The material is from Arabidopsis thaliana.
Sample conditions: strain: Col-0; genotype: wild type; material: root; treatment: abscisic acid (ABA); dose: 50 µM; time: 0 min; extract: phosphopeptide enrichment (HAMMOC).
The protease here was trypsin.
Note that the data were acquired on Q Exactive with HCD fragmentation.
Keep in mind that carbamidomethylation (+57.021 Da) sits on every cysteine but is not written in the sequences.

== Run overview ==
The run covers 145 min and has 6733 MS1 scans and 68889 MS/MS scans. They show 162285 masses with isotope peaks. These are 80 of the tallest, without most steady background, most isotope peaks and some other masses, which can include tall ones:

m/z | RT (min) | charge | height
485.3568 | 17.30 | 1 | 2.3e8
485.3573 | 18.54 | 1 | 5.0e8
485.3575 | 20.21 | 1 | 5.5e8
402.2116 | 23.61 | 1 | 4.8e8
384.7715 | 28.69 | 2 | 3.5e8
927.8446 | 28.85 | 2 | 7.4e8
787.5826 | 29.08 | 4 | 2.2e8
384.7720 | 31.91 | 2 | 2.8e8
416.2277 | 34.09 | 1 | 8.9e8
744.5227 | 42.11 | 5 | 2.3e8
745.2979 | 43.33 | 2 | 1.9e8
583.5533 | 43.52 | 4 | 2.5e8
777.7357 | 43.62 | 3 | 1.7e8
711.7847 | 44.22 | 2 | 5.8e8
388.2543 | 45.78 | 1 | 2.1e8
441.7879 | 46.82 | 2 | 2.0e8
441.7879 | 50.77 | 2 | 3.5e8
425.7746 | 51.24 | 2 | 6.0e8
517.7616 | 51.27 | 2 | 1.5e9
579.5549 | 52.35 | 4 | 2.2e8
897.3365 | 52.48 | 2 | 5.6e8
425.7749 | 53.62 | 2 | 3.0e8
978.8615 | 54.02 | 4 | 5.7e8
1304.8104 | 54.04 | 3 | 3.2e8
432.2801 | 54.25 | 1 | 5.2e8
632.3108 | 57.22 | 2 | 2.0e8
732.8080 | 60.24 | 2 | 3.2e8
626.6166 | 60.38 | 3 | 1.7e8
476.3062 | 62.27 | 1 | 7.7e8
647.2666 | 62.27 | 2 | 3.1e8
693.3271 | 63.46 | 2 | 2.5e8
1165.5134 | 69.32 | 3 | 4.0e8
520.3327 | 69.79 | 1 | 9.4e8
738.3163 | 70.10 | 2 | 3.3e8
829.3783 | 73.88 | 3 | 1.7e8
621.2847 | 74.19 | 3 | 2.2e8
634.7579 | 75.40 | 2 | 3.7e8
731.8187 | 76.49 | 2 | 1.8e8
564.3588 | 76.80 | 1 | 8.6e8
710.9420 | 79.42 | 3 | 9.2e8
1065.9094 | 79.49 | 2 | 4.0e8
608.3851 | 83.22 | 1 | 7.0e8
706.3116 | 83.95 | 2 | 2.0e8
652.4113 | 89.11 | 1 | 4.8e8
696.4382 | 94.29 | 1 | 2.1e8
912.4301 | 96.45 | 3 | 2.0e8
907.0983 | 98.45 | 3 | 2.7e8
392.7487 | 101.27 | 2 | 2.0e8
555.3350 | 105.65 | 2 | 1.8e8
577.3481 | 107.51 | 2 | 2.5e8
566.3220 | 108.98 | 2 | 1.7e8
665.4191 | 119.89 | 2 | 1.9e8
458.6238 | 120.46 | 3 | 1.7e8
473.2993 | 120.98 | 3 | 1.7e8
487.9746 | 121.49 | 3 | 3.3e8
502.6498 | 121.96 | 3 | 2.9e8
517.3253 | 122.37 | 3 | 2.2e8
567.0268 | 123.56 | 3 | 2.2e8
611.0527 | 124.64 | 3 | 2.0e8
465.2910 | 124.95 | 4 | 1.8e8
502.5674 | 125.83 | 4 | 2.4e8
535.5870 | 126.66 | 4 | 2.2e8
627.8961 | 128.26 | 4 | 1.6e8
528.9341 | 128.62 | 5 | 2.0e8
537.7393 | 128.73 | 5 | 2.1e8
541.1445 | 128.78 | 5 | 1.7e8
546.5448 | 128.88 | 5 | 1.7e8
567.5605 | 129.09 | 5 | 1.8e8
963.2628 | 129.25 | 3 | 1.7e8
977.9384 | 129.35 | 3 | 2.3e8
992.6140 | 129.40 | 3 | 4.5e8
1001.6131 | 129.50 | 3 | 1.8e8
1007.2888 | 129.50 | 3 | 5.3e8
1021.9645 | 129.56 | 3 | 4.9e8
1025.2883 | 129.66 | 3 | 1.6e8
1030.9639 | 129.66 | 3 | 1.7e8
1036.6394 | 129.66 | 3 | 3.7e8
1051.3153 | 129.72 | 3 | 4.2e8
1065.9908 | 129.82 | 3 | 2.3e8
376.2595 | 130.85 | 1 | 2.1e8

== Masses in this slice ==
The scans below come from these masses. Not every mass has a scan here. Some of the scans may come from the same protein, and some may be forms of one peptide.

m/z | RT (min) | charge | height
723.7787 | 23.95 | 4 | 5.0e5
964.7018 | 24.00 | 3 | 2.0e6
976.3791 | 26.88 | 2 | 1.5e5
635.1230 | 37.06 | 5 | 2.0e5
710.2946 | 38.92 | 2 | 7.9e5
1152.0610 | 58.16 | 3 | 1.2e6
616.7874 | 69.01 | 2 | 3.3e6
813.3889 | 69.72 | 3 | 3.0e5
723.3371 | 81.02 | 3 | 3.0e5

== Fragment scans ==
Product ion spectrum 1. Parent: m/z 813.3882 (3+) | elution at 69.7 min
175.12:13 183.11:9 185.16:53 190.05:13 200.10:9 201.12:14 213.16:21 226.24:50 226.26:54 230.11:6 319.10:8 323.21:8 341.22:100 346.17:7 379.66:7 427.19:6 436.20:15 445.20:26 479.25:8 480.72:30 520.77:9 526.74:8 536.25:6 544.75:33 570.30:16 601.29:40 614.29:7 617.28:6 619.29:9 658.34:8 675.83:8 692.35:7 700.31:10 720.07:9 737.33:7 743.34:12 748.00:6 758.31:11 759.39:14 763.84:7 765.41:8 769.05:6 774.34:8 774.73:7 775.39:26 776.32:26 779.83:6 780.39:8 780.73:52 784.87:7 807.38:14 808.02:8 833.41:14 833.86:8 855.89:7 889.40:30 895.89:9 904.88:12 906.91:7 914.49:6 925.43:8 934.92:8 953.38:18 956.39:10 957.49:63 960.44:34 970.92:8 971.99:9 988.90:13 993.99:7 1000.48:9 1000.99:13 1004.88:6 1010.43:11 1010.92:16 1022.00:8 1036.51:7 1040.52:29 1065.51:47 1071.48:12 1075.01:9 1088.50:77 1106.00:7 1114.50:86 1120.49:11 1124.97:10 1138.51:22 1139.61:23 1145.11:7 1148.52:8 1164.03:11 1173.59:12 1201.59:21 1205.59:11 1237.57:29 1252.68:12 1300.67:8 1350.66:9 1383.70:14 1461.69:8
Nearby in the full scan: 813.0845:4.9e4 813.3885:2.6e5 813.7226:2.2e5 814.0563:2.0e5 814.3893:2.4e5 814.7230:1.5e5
Assignment: NRDDSSTLAQIVT[Phospho]PTTTTDPPK
Match confidence: very likely, 90%
Runners-up: none found
From: F18B13.11 protein (F19K16.1, Q9S7T4)
Assignments: y3 341.22 | b10 1088.50 | y9 957.49 | IV-28 internal 185.16 | p-98^3 780.73 | b11^2 601.29 | b9 960.44 | b10^2 544.75 | b8 889.40 | b9^2 480.72 | y11 1237.57 | y10-98 1040.52 | b7 776.32 | b8^2 445.20 | y14^2 775.39 | y10 1138.51 | IV internal 213.16 | b11 1201.59 | y11-98^2 570.30 | b8-18^2 436.20 | p-18^3 807.38 | b13-98 1383.70 | y7 759.39 | b19-98^2 13C 1000.99 | b10-17 1071.48 | a11 1173.59 | y12-98 1252.68 | b7-18 758.31 | y10-18 1120.49 | AQ internal 200.10 | y12 1350.66 | y11^2 619.29 | b19-98^2 1000.48 | y10-98^2 520.77 | y12^2 675.83 | y9^2 479.25 | y13-17 1461.69 | y6 658.34 | y3-18 323.21 | b7-18^2 379.66 | b13-98^2 692.35 | PTTTTD internal 617.28

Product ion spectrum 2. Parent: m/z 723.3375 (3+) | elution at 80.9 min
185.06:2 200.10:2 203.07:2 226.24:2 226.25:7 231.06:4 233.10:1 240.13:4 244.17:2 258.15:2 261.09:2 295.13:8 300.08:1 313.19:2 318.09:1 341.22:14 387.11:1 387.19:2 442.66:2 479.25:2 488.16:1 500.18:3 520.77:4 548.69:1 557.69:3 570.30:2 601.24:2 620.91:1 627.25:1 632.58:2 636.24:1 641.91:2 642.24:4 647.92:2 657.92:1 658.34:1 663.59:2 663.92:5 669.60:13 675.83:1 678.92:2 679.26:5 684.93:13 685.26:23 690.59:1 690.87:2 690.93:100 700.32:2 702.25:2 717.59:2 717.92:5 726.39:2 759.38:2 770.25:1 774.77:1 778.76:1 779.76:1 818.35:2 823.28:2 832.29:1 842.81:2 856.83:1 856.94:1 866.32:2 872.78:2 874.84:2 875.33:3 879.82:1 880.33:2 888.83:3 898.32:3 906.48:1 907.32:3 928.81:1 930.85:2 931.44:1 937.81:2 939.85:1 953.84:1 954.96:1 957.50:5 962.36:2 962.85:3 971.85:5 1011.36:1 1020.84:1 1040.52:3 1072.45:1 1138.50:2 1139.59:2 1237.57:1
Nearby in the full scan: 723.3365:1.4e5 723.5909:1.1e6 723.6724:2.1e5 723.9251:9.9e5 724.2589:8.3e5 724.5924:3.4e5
Relative to scan 1, this peptide measures about 270.15 Da lighter. Shared peaks include that scan's y3, y6, y7, y9, y9^2, y10, y11 and y12^2. Shifted by that mass: scan 1's b10 to 818.35 (b8 here), b11 to 931.44 (b9 here).
Assignment: DDSSTLAQIVT[Phospho]PTTTTDPPK
Match confidence: near certain, 99%
Runners-up: none found
From: F18B13.11 protein (F19K16.1, Q9S7T4)
Assignments: y3 341.22 | y9 957.50 | b2 231.06 | y10-98^2 520.77 | y10-98 1040.52 | y14-98^2 726.39 | y13-98^2 690.87 | y2 244.17 | y7 759.38 | b8 818.35 | y9^2 479.25 | y11-98^2 570.30 | b6-18 601.24 | y11-98 1139.59 | a2 203.07 | y10 1138.50 | b5-18 488.16 | b4-18 387.11 | y12^2 675.83 | b9 931.44 | y6 658.34 | b3 318.09 | y11 1237.57 | b3-18 300.08

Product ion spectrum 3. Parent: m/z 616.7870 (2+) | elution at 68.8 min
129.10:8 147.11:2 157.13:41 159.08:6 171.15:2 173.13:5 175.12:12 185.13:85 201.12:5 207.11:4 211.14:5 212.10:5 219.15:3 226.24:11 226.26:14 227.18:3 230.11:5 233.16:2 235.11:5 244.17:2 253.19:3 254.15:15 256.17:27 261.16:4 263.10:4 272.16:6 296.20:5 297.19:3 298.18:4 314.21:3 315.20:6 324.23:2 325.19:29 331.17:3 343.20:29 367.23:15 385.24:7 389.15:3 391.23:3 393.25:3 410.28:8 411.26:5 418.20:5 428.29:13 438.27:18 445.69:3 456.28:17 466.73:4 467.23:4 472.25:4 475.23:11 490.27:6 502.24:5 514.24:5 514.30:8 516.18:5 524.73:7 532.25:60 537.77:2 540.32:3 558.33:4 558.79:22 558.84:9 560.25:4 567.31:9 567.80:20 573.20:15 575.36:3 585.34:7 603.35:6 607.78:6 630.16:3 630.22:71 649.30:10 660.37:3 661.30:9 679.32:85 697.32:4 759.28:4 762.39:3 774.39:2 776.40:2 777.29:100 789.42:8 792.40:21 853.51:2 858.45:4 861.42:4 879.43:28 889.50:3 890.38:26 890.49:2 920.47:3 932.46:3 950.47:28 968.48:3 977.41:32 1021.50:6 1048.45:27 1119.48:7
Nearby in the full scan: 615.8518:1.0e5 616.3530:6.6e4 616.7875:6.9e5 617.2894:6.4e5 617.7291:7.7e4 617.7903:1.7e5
Assignment: LAASLFGGSSS[Phospho]R
Match confidence: likely, 65%
Runners-up: LAASLFGGSS[Phospho]SR (long shot, 25%); LAASLFGGS[Phospho]SSR (long shot, 10%)
From: AP-4 complex subunit epsilon (At1g31730, Q8L7A9)
Assignments (first sequence): y7 777.29 | b2 185.13 | y7-98 679.32 | y6 630.22 | y6-98 532.25 | a2 157.13 | y9 977.41 | b4-18 325.19 | b4 343.20 | y10-98 950.47 | y9-98 879.43 | b3 256.17 | y10 1048.45 | y8 890.38 | y8-98 792.40 | p-98^2 567.80 | b5-18 438.27 | b5 456.28 | ASL-18 internal 254.15 | y5 573.20 | a5 428.29 | y1 175.12 | y5-98 475.23 | b6-18 585.34 | y10^2 524.73 | y11 1119.48 | a4 315.20 | y11-98 1021.50 | AS internal 159.08 | ASL internal 272.16 | p-18^2 607.78 | b6 603.35 | y4 516.18 | AAS-18 internal 212.10 | AAS internal 230.11 | SL-28 internal 173.13 | SL internal 201.12 | y4-98 418.20 | LF internal 261.16 | y7-18 759.28 | y11^2 560.25 | y7^2 389.15 | b7 660.37 | a6 575.36 | y3-98 331.17 | y8^2 445.69 | LF-28 internal 233.16

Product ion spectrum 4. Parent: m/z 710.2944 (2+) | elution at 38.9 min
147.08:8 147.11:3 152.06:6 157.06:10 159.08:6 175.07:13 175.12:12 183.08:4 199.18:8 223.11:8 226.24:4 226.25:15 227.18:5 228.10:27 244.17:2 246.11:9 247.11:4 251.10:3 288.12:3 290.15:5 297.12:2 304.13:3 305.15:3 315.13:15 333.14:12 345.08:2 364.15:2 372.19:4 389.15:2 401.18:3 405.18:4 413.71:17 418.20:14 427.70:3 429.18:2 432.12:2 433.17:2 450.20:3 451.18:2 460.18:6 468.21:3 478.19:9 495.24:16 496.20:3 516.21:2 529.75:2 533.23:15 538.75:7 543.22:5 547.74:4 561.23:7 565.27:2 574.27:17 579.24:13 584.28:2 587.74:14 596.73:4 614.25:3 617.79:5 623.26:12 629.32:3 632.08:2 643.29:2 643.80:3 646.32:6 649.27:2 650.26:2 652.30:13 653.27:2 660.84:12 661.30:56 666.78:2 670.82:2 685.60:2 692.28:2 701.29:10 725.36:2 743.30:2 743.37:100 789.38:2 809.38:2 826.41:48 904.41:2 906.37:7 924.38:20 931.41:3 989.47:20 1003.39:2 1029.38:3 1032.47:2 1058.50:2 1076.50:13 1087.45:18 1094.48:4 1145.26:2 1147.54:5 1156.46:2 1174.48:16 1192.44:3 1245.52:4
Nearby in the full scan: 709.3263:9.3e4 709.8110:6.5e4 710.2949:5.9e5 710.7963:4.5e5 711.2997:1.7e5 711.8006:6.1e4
Assignment: SSASYT[Phospho]PLDQDR
Match confidence: near certain, 99%
Runners-up: none found
From: F18B13.11 protein (F19K16.1, Q9S7T4)
Assignments: y6 743.37 | p-98^2 661.30 | y7-98 826.41 | b3-18 228.10 | y7 924.38 | y8-98 989.47 | y8 1087.45 | y7-98^2 413.71 | y10-98^2 574.27 | y8-98^2 495.24 | y9 1174.48 | y4 533.23 | b4-18 315.13 | y9^2 587.74 | y3 418.20 | b2 175.07 | b6-98 579.24 | y9-98 1076.50 | y10^2 623.26 | y1 175.12 | b4 333.14 | b2-18 157.06 | p-18^2 701.29 | b5-18 478.19 | b3 246.11 | a2 147.08 | SY-28 internal 223.11 | y7-18 906.37 | y9-98^2 538.75 | y5 646.32 | SA internal 159.08 | y2 290.15 | y10-98 1147.54 | y11-98^2 617.79 | y10 1245.52 | y6^2 372.19 | a5 468.21 | SY internal 251.10 | a4 305.15 | y3-17 401.18 | b5 496.20 | y10-18^2 614.25 | y4-17 516.21 | SYT[Phospho] internal 432.12 | y11^2 666.78 | b9-98 904.41 | y6-18 725.36 | y9-18 1156.46 | b8-98 789.38 | YT[Phospho] internal 345.08 | b10-98 1032.47

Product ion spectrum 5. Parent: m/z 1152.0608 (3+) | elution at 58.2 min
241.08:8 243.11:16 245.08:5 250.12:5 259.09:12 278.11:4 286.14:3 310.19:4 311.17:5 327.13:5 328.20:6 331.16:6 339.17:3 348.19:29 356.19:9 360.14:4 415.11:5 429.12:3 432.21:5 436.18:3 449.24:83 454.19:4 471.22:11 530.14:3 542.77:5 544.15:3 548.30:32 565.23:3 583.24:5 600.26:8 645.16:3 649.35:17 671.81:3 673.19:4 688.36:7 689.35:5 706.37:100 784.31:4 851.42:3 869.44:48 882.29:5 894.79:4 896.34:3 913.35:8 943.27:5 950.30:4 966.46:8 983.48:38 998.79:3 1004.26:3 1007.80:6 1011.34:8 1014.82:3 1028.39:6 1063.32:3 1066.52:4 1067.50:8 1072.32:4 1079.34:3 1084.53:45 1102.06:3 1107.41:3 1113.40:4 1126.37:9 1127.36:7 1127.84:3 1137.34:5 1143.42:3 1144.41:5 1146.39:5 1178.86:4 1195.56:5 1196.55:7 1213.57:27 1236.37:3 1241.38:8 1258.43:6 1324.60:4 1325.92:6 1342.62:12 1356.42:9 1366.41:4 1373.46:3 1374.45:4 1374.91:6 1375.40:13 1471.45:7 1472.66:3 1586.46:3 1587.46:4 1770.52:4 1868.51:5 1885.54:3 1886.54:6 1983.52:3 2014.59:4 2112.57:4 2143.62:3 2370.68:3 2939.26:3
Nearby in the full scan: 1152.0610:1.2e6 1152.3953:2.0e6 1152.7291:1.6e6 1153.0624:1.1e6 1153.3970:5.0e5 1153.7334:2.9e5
Assignment: ANGLDES[Phospho]DEDDDDDS[Phospho]DDEEETNYGTVTNSK
Match confidence: near certain, 99%
Runners-up: none found
From: Transcription initiation factor IIF subunit alpha (RAP74, Q9SU25)
Assignments: y7 706.37 | y4 449.24 | y8 869.44 | y10 1084.53 | y9 983.48 | y5 548.30 | y3 348.19 | y11 1213.57 | y6 649.35 | b3 243.11 | EE internal 259.09 | y12 1342.62 | b5 471.22 | b4 356.19 | b12 1356.42 | y10-17 1067.50 | b9-98 913.35 | b11 1241.38 | b6 600.26 | b9 1011.34 | EE-18 internal 241.08 | y9-17 966.46 | y11-17 1196.55 | y7-18 688.36 | b13 1471.45 | b10-98 1028.39 | a4 328.20 | b12-98 1258.43 | b17-98 13C 1886.54 | y3-17 331.16 | y10^2 542.77 | DE internal 245.08 | y11-18 1195.56 | y7-17 689.35 | NY-28 internal 250.12 | p-17^3 1146.39 | b8 882.29 | y4-17 432.21 | b6-17 583.24 | b14 13C 1587.46 | b18 2112.57 | y12-18 1324.60 | b8-98 784.31 | y10-18 1066.52 | b13-98 13C 1374.45 | b18-98 2014.59 | b5-17 454.19 | NY internal 278.11 | EET internal 360.14 | b16-98 1770.52 | b17-98 1885.54 | b17 1983.52 | b13-98 1373.46 | TNYG internal 436.18 | b19-98 2143.62 | y8-18 851.42 | y12^2 671.81 | b4-17 339.17 | GLD internal 286.14 | y19^2 1107.41 | b14 1586.46

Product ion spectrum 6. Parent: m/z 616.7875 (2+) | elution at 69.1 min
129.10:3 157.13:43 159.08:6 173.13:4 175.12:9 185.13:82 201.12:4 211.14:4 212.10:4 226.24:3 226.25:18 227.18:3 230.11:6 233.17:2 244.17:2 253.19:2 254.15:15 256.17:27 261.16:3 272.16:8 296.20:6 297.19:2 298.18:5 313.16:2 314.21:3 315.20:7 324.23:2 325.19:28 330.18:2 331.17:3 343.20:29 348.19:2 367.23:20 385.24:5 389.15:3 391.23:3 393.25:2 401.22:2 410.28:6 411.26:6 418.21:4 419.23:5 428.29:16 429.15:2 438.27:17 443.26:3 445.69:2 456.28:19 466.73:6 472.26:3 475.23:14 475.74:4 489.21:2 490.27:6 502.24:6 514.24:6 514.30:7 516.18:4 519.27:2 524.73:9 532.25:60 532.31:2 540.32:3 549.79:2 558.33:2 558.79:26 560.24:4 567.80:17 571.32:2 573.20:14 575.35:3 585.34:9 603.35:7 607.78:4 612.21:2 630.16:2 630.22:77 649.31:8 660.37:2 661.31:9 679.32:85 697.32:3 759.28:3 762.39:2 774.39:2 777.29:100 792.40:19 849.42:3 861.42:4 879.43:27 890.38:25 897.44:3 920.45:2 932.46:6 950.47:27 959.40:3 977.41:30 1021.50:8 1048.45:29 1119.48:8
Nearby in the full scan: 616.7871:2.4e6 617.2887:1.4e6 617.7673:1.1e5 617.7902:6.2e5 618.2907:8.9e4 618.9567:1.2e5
Assignment: LAASLFGGSSS[Phospho]R
Match confidence: toss-up, 55%
Runners-up: LAASLFGGSS[Phospho]SR (toss-up, 40%)
From: AP-4 complex subunit epsilon (At1g31730, Q8L7A9)
Assignments (first sequence): y7 777.29 | y7-98 679.32 | b2 185.13 | y6 630.22 | y6-98 532.25 | a2 157.13 | y9 977.41 | y10 1048.45 | b4 343.20 | b4-18 325.19 | y10-98 950.47 | b3 256.17 | y9-98 879.43 | y8 890.38 | b5 456.28 | y8-98 792.40 | p-98^2 567.80 | b5-18 438.27 | a5 428.29 | ASL-18 internal 254.15 | y5 573.20 | y5-98 475.23 | b6-18 585.34 | y1 175.12 | y10^2 524.73 | y11 1119.48 | ASL internal 272.16 | y11-98 1021.50 | a4 315.20 | b6 603.35 | AS internal 159.08 | AAS internal 230.11 | ASLF internal 419.23 | SL internal 201.12 | y10-98^2 475.74 | p-18^2 607.78 | SL-28 internal 173.13 | y4 516.18 | y4-98 418.21 | AAS-18 internal 212.10 | y11^2 560.24 | a6 575.35 | y3-98 331.17 | LF internal 261.16 | y9-18 959.40 | y7-18 759.28 | y7^2 389.15 | y3 429.15 | y8^2 445.69 | SLF internal 348.19 | y9^2 489.21 | LF-28 internal 233.17 | y6-18 612.21 | b7 660.37 | SLF-18 internal 330.18

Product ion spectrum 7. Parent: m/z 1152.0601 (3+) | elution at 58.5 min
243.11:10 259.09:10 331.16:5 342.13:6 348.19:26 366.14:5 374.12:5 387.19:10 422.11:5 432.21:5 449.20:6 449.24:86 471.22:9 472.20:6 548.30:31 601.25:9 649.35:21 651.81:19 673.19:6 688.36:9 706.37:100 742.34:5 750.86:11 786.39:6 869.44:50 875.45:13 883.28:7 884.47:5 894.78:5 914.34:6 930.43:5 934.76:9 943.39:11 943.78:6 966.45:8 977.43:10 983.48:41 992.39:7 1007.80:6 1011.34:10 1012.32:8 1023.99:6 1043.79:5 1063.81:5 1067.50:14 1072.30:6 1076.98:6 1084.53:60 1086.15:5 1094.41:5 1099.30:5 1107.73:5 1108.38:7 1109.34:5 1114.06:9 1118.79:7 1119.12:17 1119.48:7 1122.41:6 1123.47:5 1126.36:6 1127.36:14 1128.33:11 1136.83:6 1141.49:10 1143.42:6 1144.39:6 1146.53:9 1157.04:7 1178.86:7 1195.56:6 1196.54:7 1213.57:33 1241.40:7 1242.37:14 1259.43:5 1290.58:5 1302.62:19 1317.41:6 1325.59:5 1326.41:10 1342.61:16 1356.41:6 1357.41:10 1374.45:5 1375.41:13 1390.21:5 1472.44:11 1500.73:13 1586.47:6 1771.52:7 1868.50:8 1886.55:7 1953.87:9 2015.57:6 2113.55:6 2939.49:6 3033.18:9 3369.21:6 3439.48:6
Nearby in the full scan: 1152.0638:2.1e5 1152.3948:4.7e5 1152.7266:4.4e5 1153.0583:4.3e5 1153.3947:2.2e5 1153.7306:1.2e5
Same precursor as scan 5 and at about the same time. The peaks in common include scan 5's y5, y6, y7, y8, y9, y10, y11 and y12.
Assignment: ANGLDES[Phospho]DEDDDDDS[Phospho]DDEEETNYGTVTNSK
Match confidence: near certain, 99%
Runners-up: none found
From: Transcription initiation factor IIF subunit alpha (RAP74, Q9SU25)
Assignments: y7 706.37 | y4 449.24 | y10 1084.53 | y8 869.44 | y9 983.48 | y11 1213.57 | y5 548.30 | y3 348.19 | y6 649.35 | y12 1342.61 | y10-17 1067.50 | EE internal 259.09 | b9 1011.34 | b3 243.11 | y7-18 688.36 | b5 471.22 | b16 1868.50 | y9-17 966.45 | y11-17 1196.54 | b14 1586.47 | b10 1126.36 | y11-18 1195.56 | b11-98 1143.42 | b12 1356.41 | y12-17 1325.59 | y3-17 331.16 | y4-17 432.21 | DEE internal 374.12

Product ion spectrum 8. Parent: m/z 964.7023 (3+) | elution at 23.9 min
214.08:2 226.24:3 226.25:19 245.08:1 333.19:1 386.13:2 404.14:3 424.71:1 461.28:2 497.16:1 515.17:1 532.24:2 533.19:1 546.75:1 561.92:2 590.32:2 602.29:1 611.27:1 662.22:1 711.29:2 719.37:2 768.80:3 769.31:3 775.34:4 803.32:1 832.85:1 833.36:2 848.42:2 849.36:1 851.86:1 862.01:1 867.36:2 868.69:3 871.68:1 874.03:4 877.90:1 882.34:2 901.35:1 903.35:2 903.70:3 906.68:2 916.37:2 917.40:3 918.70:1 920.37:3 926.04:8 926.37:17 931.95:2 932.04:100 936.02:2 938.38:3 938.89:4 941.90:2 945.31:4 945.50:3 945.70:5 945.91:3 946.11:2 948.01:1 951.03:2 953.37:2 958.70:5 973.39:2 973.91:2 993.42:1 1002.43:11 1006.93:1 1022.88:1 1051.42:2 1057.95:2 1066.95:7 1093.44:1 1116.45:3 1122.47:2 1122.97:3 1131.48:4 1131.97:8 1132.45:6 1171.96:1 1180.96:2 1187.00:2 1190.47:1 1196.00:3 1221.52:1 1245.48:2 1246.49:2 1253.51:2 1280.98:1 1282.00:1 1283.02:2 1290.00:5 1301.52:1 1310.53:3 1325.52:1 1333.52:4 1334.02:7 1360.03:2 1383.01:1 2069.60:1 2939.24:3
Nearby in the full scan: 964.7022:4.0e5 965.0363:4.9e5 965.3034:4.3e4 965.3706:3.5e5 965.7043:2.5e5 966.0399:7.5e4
Assignment: SSGGDEEEGNVS[Phospho]DRGDEDEEEEASRK
Match confidence: near certain, 99%
Runners-up: none found
From: Transcription initiation factor IIF subunit alpha (RAP74, Q9SU25)
Assignments: p-98^3 932.04 | y18-98^2 1002.43 | y19-98^2 1066.95 | p-18^3 958.70 | b10-17 945.31 | y20-98^2 1131.48 | y13^2 775.34 | y21-98^2 1196.00 | y24-98^2 1310.53 | b5 404.14 | b3-18 214.08 | y15-98^2 867.36 | y15^2 916.37 | b5-18 386.13 | y18^2 1051.42 | y24^3 906.68 | y6 719.37 | y17-98^2 973.91 | y22-98^2 1253.51 | y4 461.28 | y5 590.32 | y7 848.42 | y10^2 611.27 | y10 1221.52 | b6-18 515.17 | y20-17^2 1171.96 | DE internal 245.08 | b6 533.19 | b7 662.22 | y14^2 832.85 | y9^2 546.75 | y7^2 424.71 | y23-98^2 1282.00

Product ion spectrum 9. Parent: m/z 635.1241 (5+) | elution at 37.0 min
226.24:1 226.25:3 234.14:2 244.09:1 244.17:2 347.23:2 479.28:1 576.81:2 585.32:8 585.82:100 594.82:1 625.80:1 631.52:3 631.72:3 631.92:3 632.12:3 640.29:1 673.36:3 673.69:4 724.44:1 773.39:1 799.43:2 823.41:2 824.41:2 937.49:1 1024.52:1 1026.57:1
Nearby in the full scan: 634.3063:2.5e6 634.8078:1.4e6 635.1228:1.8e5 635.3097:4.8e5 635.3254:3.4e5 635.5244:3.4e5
Assignment: EAAKEEPVDNAPAKPAPSGPPRGT[Phospho]PPAKPSK
Match confidence: toss-up, 45%
Runners-up: EAAKEEPVDNAPAKPAPS[Phospho]GPPRGTPPAKPSK (long shot, 15%)
From: Transcription initiation factor IIF subunit alpha (RAP74, Q9SU25), if the peptide is right
Assignments (first sequence): y20^3 13C 673.69 | p-18^5 631.52 | p-17^5 631.72 | p-17^5 13C2 632.12 | p-17^5 13C 631.92 | y20^3 673.36 | y2 234.14 | b6-18 640.29 | y7 724.44 | y23^3 773.39

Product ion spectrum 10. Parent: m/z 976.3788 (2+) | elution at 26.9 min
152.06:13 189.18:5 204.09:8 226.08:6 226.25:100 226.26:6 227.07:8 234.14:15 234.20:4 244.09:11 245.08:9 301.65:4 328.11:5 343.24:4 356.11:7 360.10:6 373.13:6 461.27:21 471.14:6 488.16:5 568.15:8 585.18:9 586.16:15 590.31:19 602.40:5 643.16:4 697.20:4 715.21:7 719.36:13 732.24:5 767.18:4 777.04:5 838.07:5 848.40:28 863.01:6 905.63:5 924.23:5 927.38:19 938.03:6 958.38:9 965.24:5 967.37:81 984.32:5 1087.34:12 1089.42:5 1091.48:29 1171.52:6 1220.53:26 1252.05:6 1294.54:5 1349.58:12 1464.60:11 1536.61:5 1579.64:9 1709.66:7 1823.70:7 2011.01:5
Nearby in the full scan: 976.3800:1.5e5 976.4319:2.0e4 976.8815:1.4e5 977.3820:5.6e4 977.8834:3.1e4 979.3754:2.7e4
Assignment: QDEDDEENEEEEGGLSK
Match confidence: near certain, 99%
Runners-up: none found
From: Transcription initiation factor IIF subunit alpha (RAP74, Q9SU25)
Assignments: p-18^2 967.37 | y10 1091.48 | y8 848.40 | y11 1220.53 | y5 461.27 | y6 590.31 | y2 234.14 | b5-17 586.16 | y7 719.36 | y12 1349.58 | b9-17 1087.34 | y13 1464.60 | b2 244.09 | b5-18 585.18 | DE internal 245.08 | y14 1579.64 | b2-17 227.07 | b6-17 715.21 | b3-17 356.11 | y16 1823.70 | b4-17 471.14 | b3 373.13 | DED internal 360.10 | b2-18 226.08 | b4 488.16 | b6 732.24

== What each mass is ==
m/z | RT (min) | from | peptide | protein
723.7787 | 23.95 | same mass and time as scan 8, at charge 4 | SSGGDEEEGNVS[Phospho]DRGDEDEEEEASRK | RAP74
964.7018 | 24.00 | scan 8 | SSGGDEEEGNVS[Phospho]DRGDEDEEEEASRK | RAP74
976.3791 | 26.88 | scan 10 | QDEDDEENEEEEGGLSK | RAP74
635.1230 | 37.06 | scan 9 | EAAKEEPVDNAPAKPAPSGPPRGT[Phospho]PPAKPSK (only a guess) | RAP74, if the peptide is right
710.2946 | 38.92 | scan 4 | SSASYT[Phospho]PLDQDR | F19K16.1
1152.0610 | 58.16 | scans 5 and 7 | ANGLDES[Phospho]DEDDDDDS[Phospho]DDEEETNYGTVTNSK | RAP74
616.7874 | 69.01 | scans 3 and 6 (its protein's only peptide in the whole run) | LAASLFGGSSS[Phospho]R (site uncertain) | At1g31730 (rests on one peptide)
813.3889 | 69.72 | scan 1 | NRDDSSTLAQIVT[Phospho]PTTTTDPPK | F19K16.1
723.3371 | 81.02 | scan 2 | DDSSTLAQIVT[Phospho]PTTTTDPPK | F19K16.1

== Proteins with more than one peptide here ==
- Scans 1, 2 and 4: 3 peptides of F18B13.11 protein (F19K16.1, Q9S7T4). These scans cover residues 98-119 and 124-135 of its 1076 residues.
- Scans 5, 7, 8 and 10: 3 peptides of Transcription initiation factor IIF subunit alpha (RAP74, Q9SU25). These scans cover residues 226-251, 323-339 and 351-380 of its 649 residues. Scan 9 may belong here too.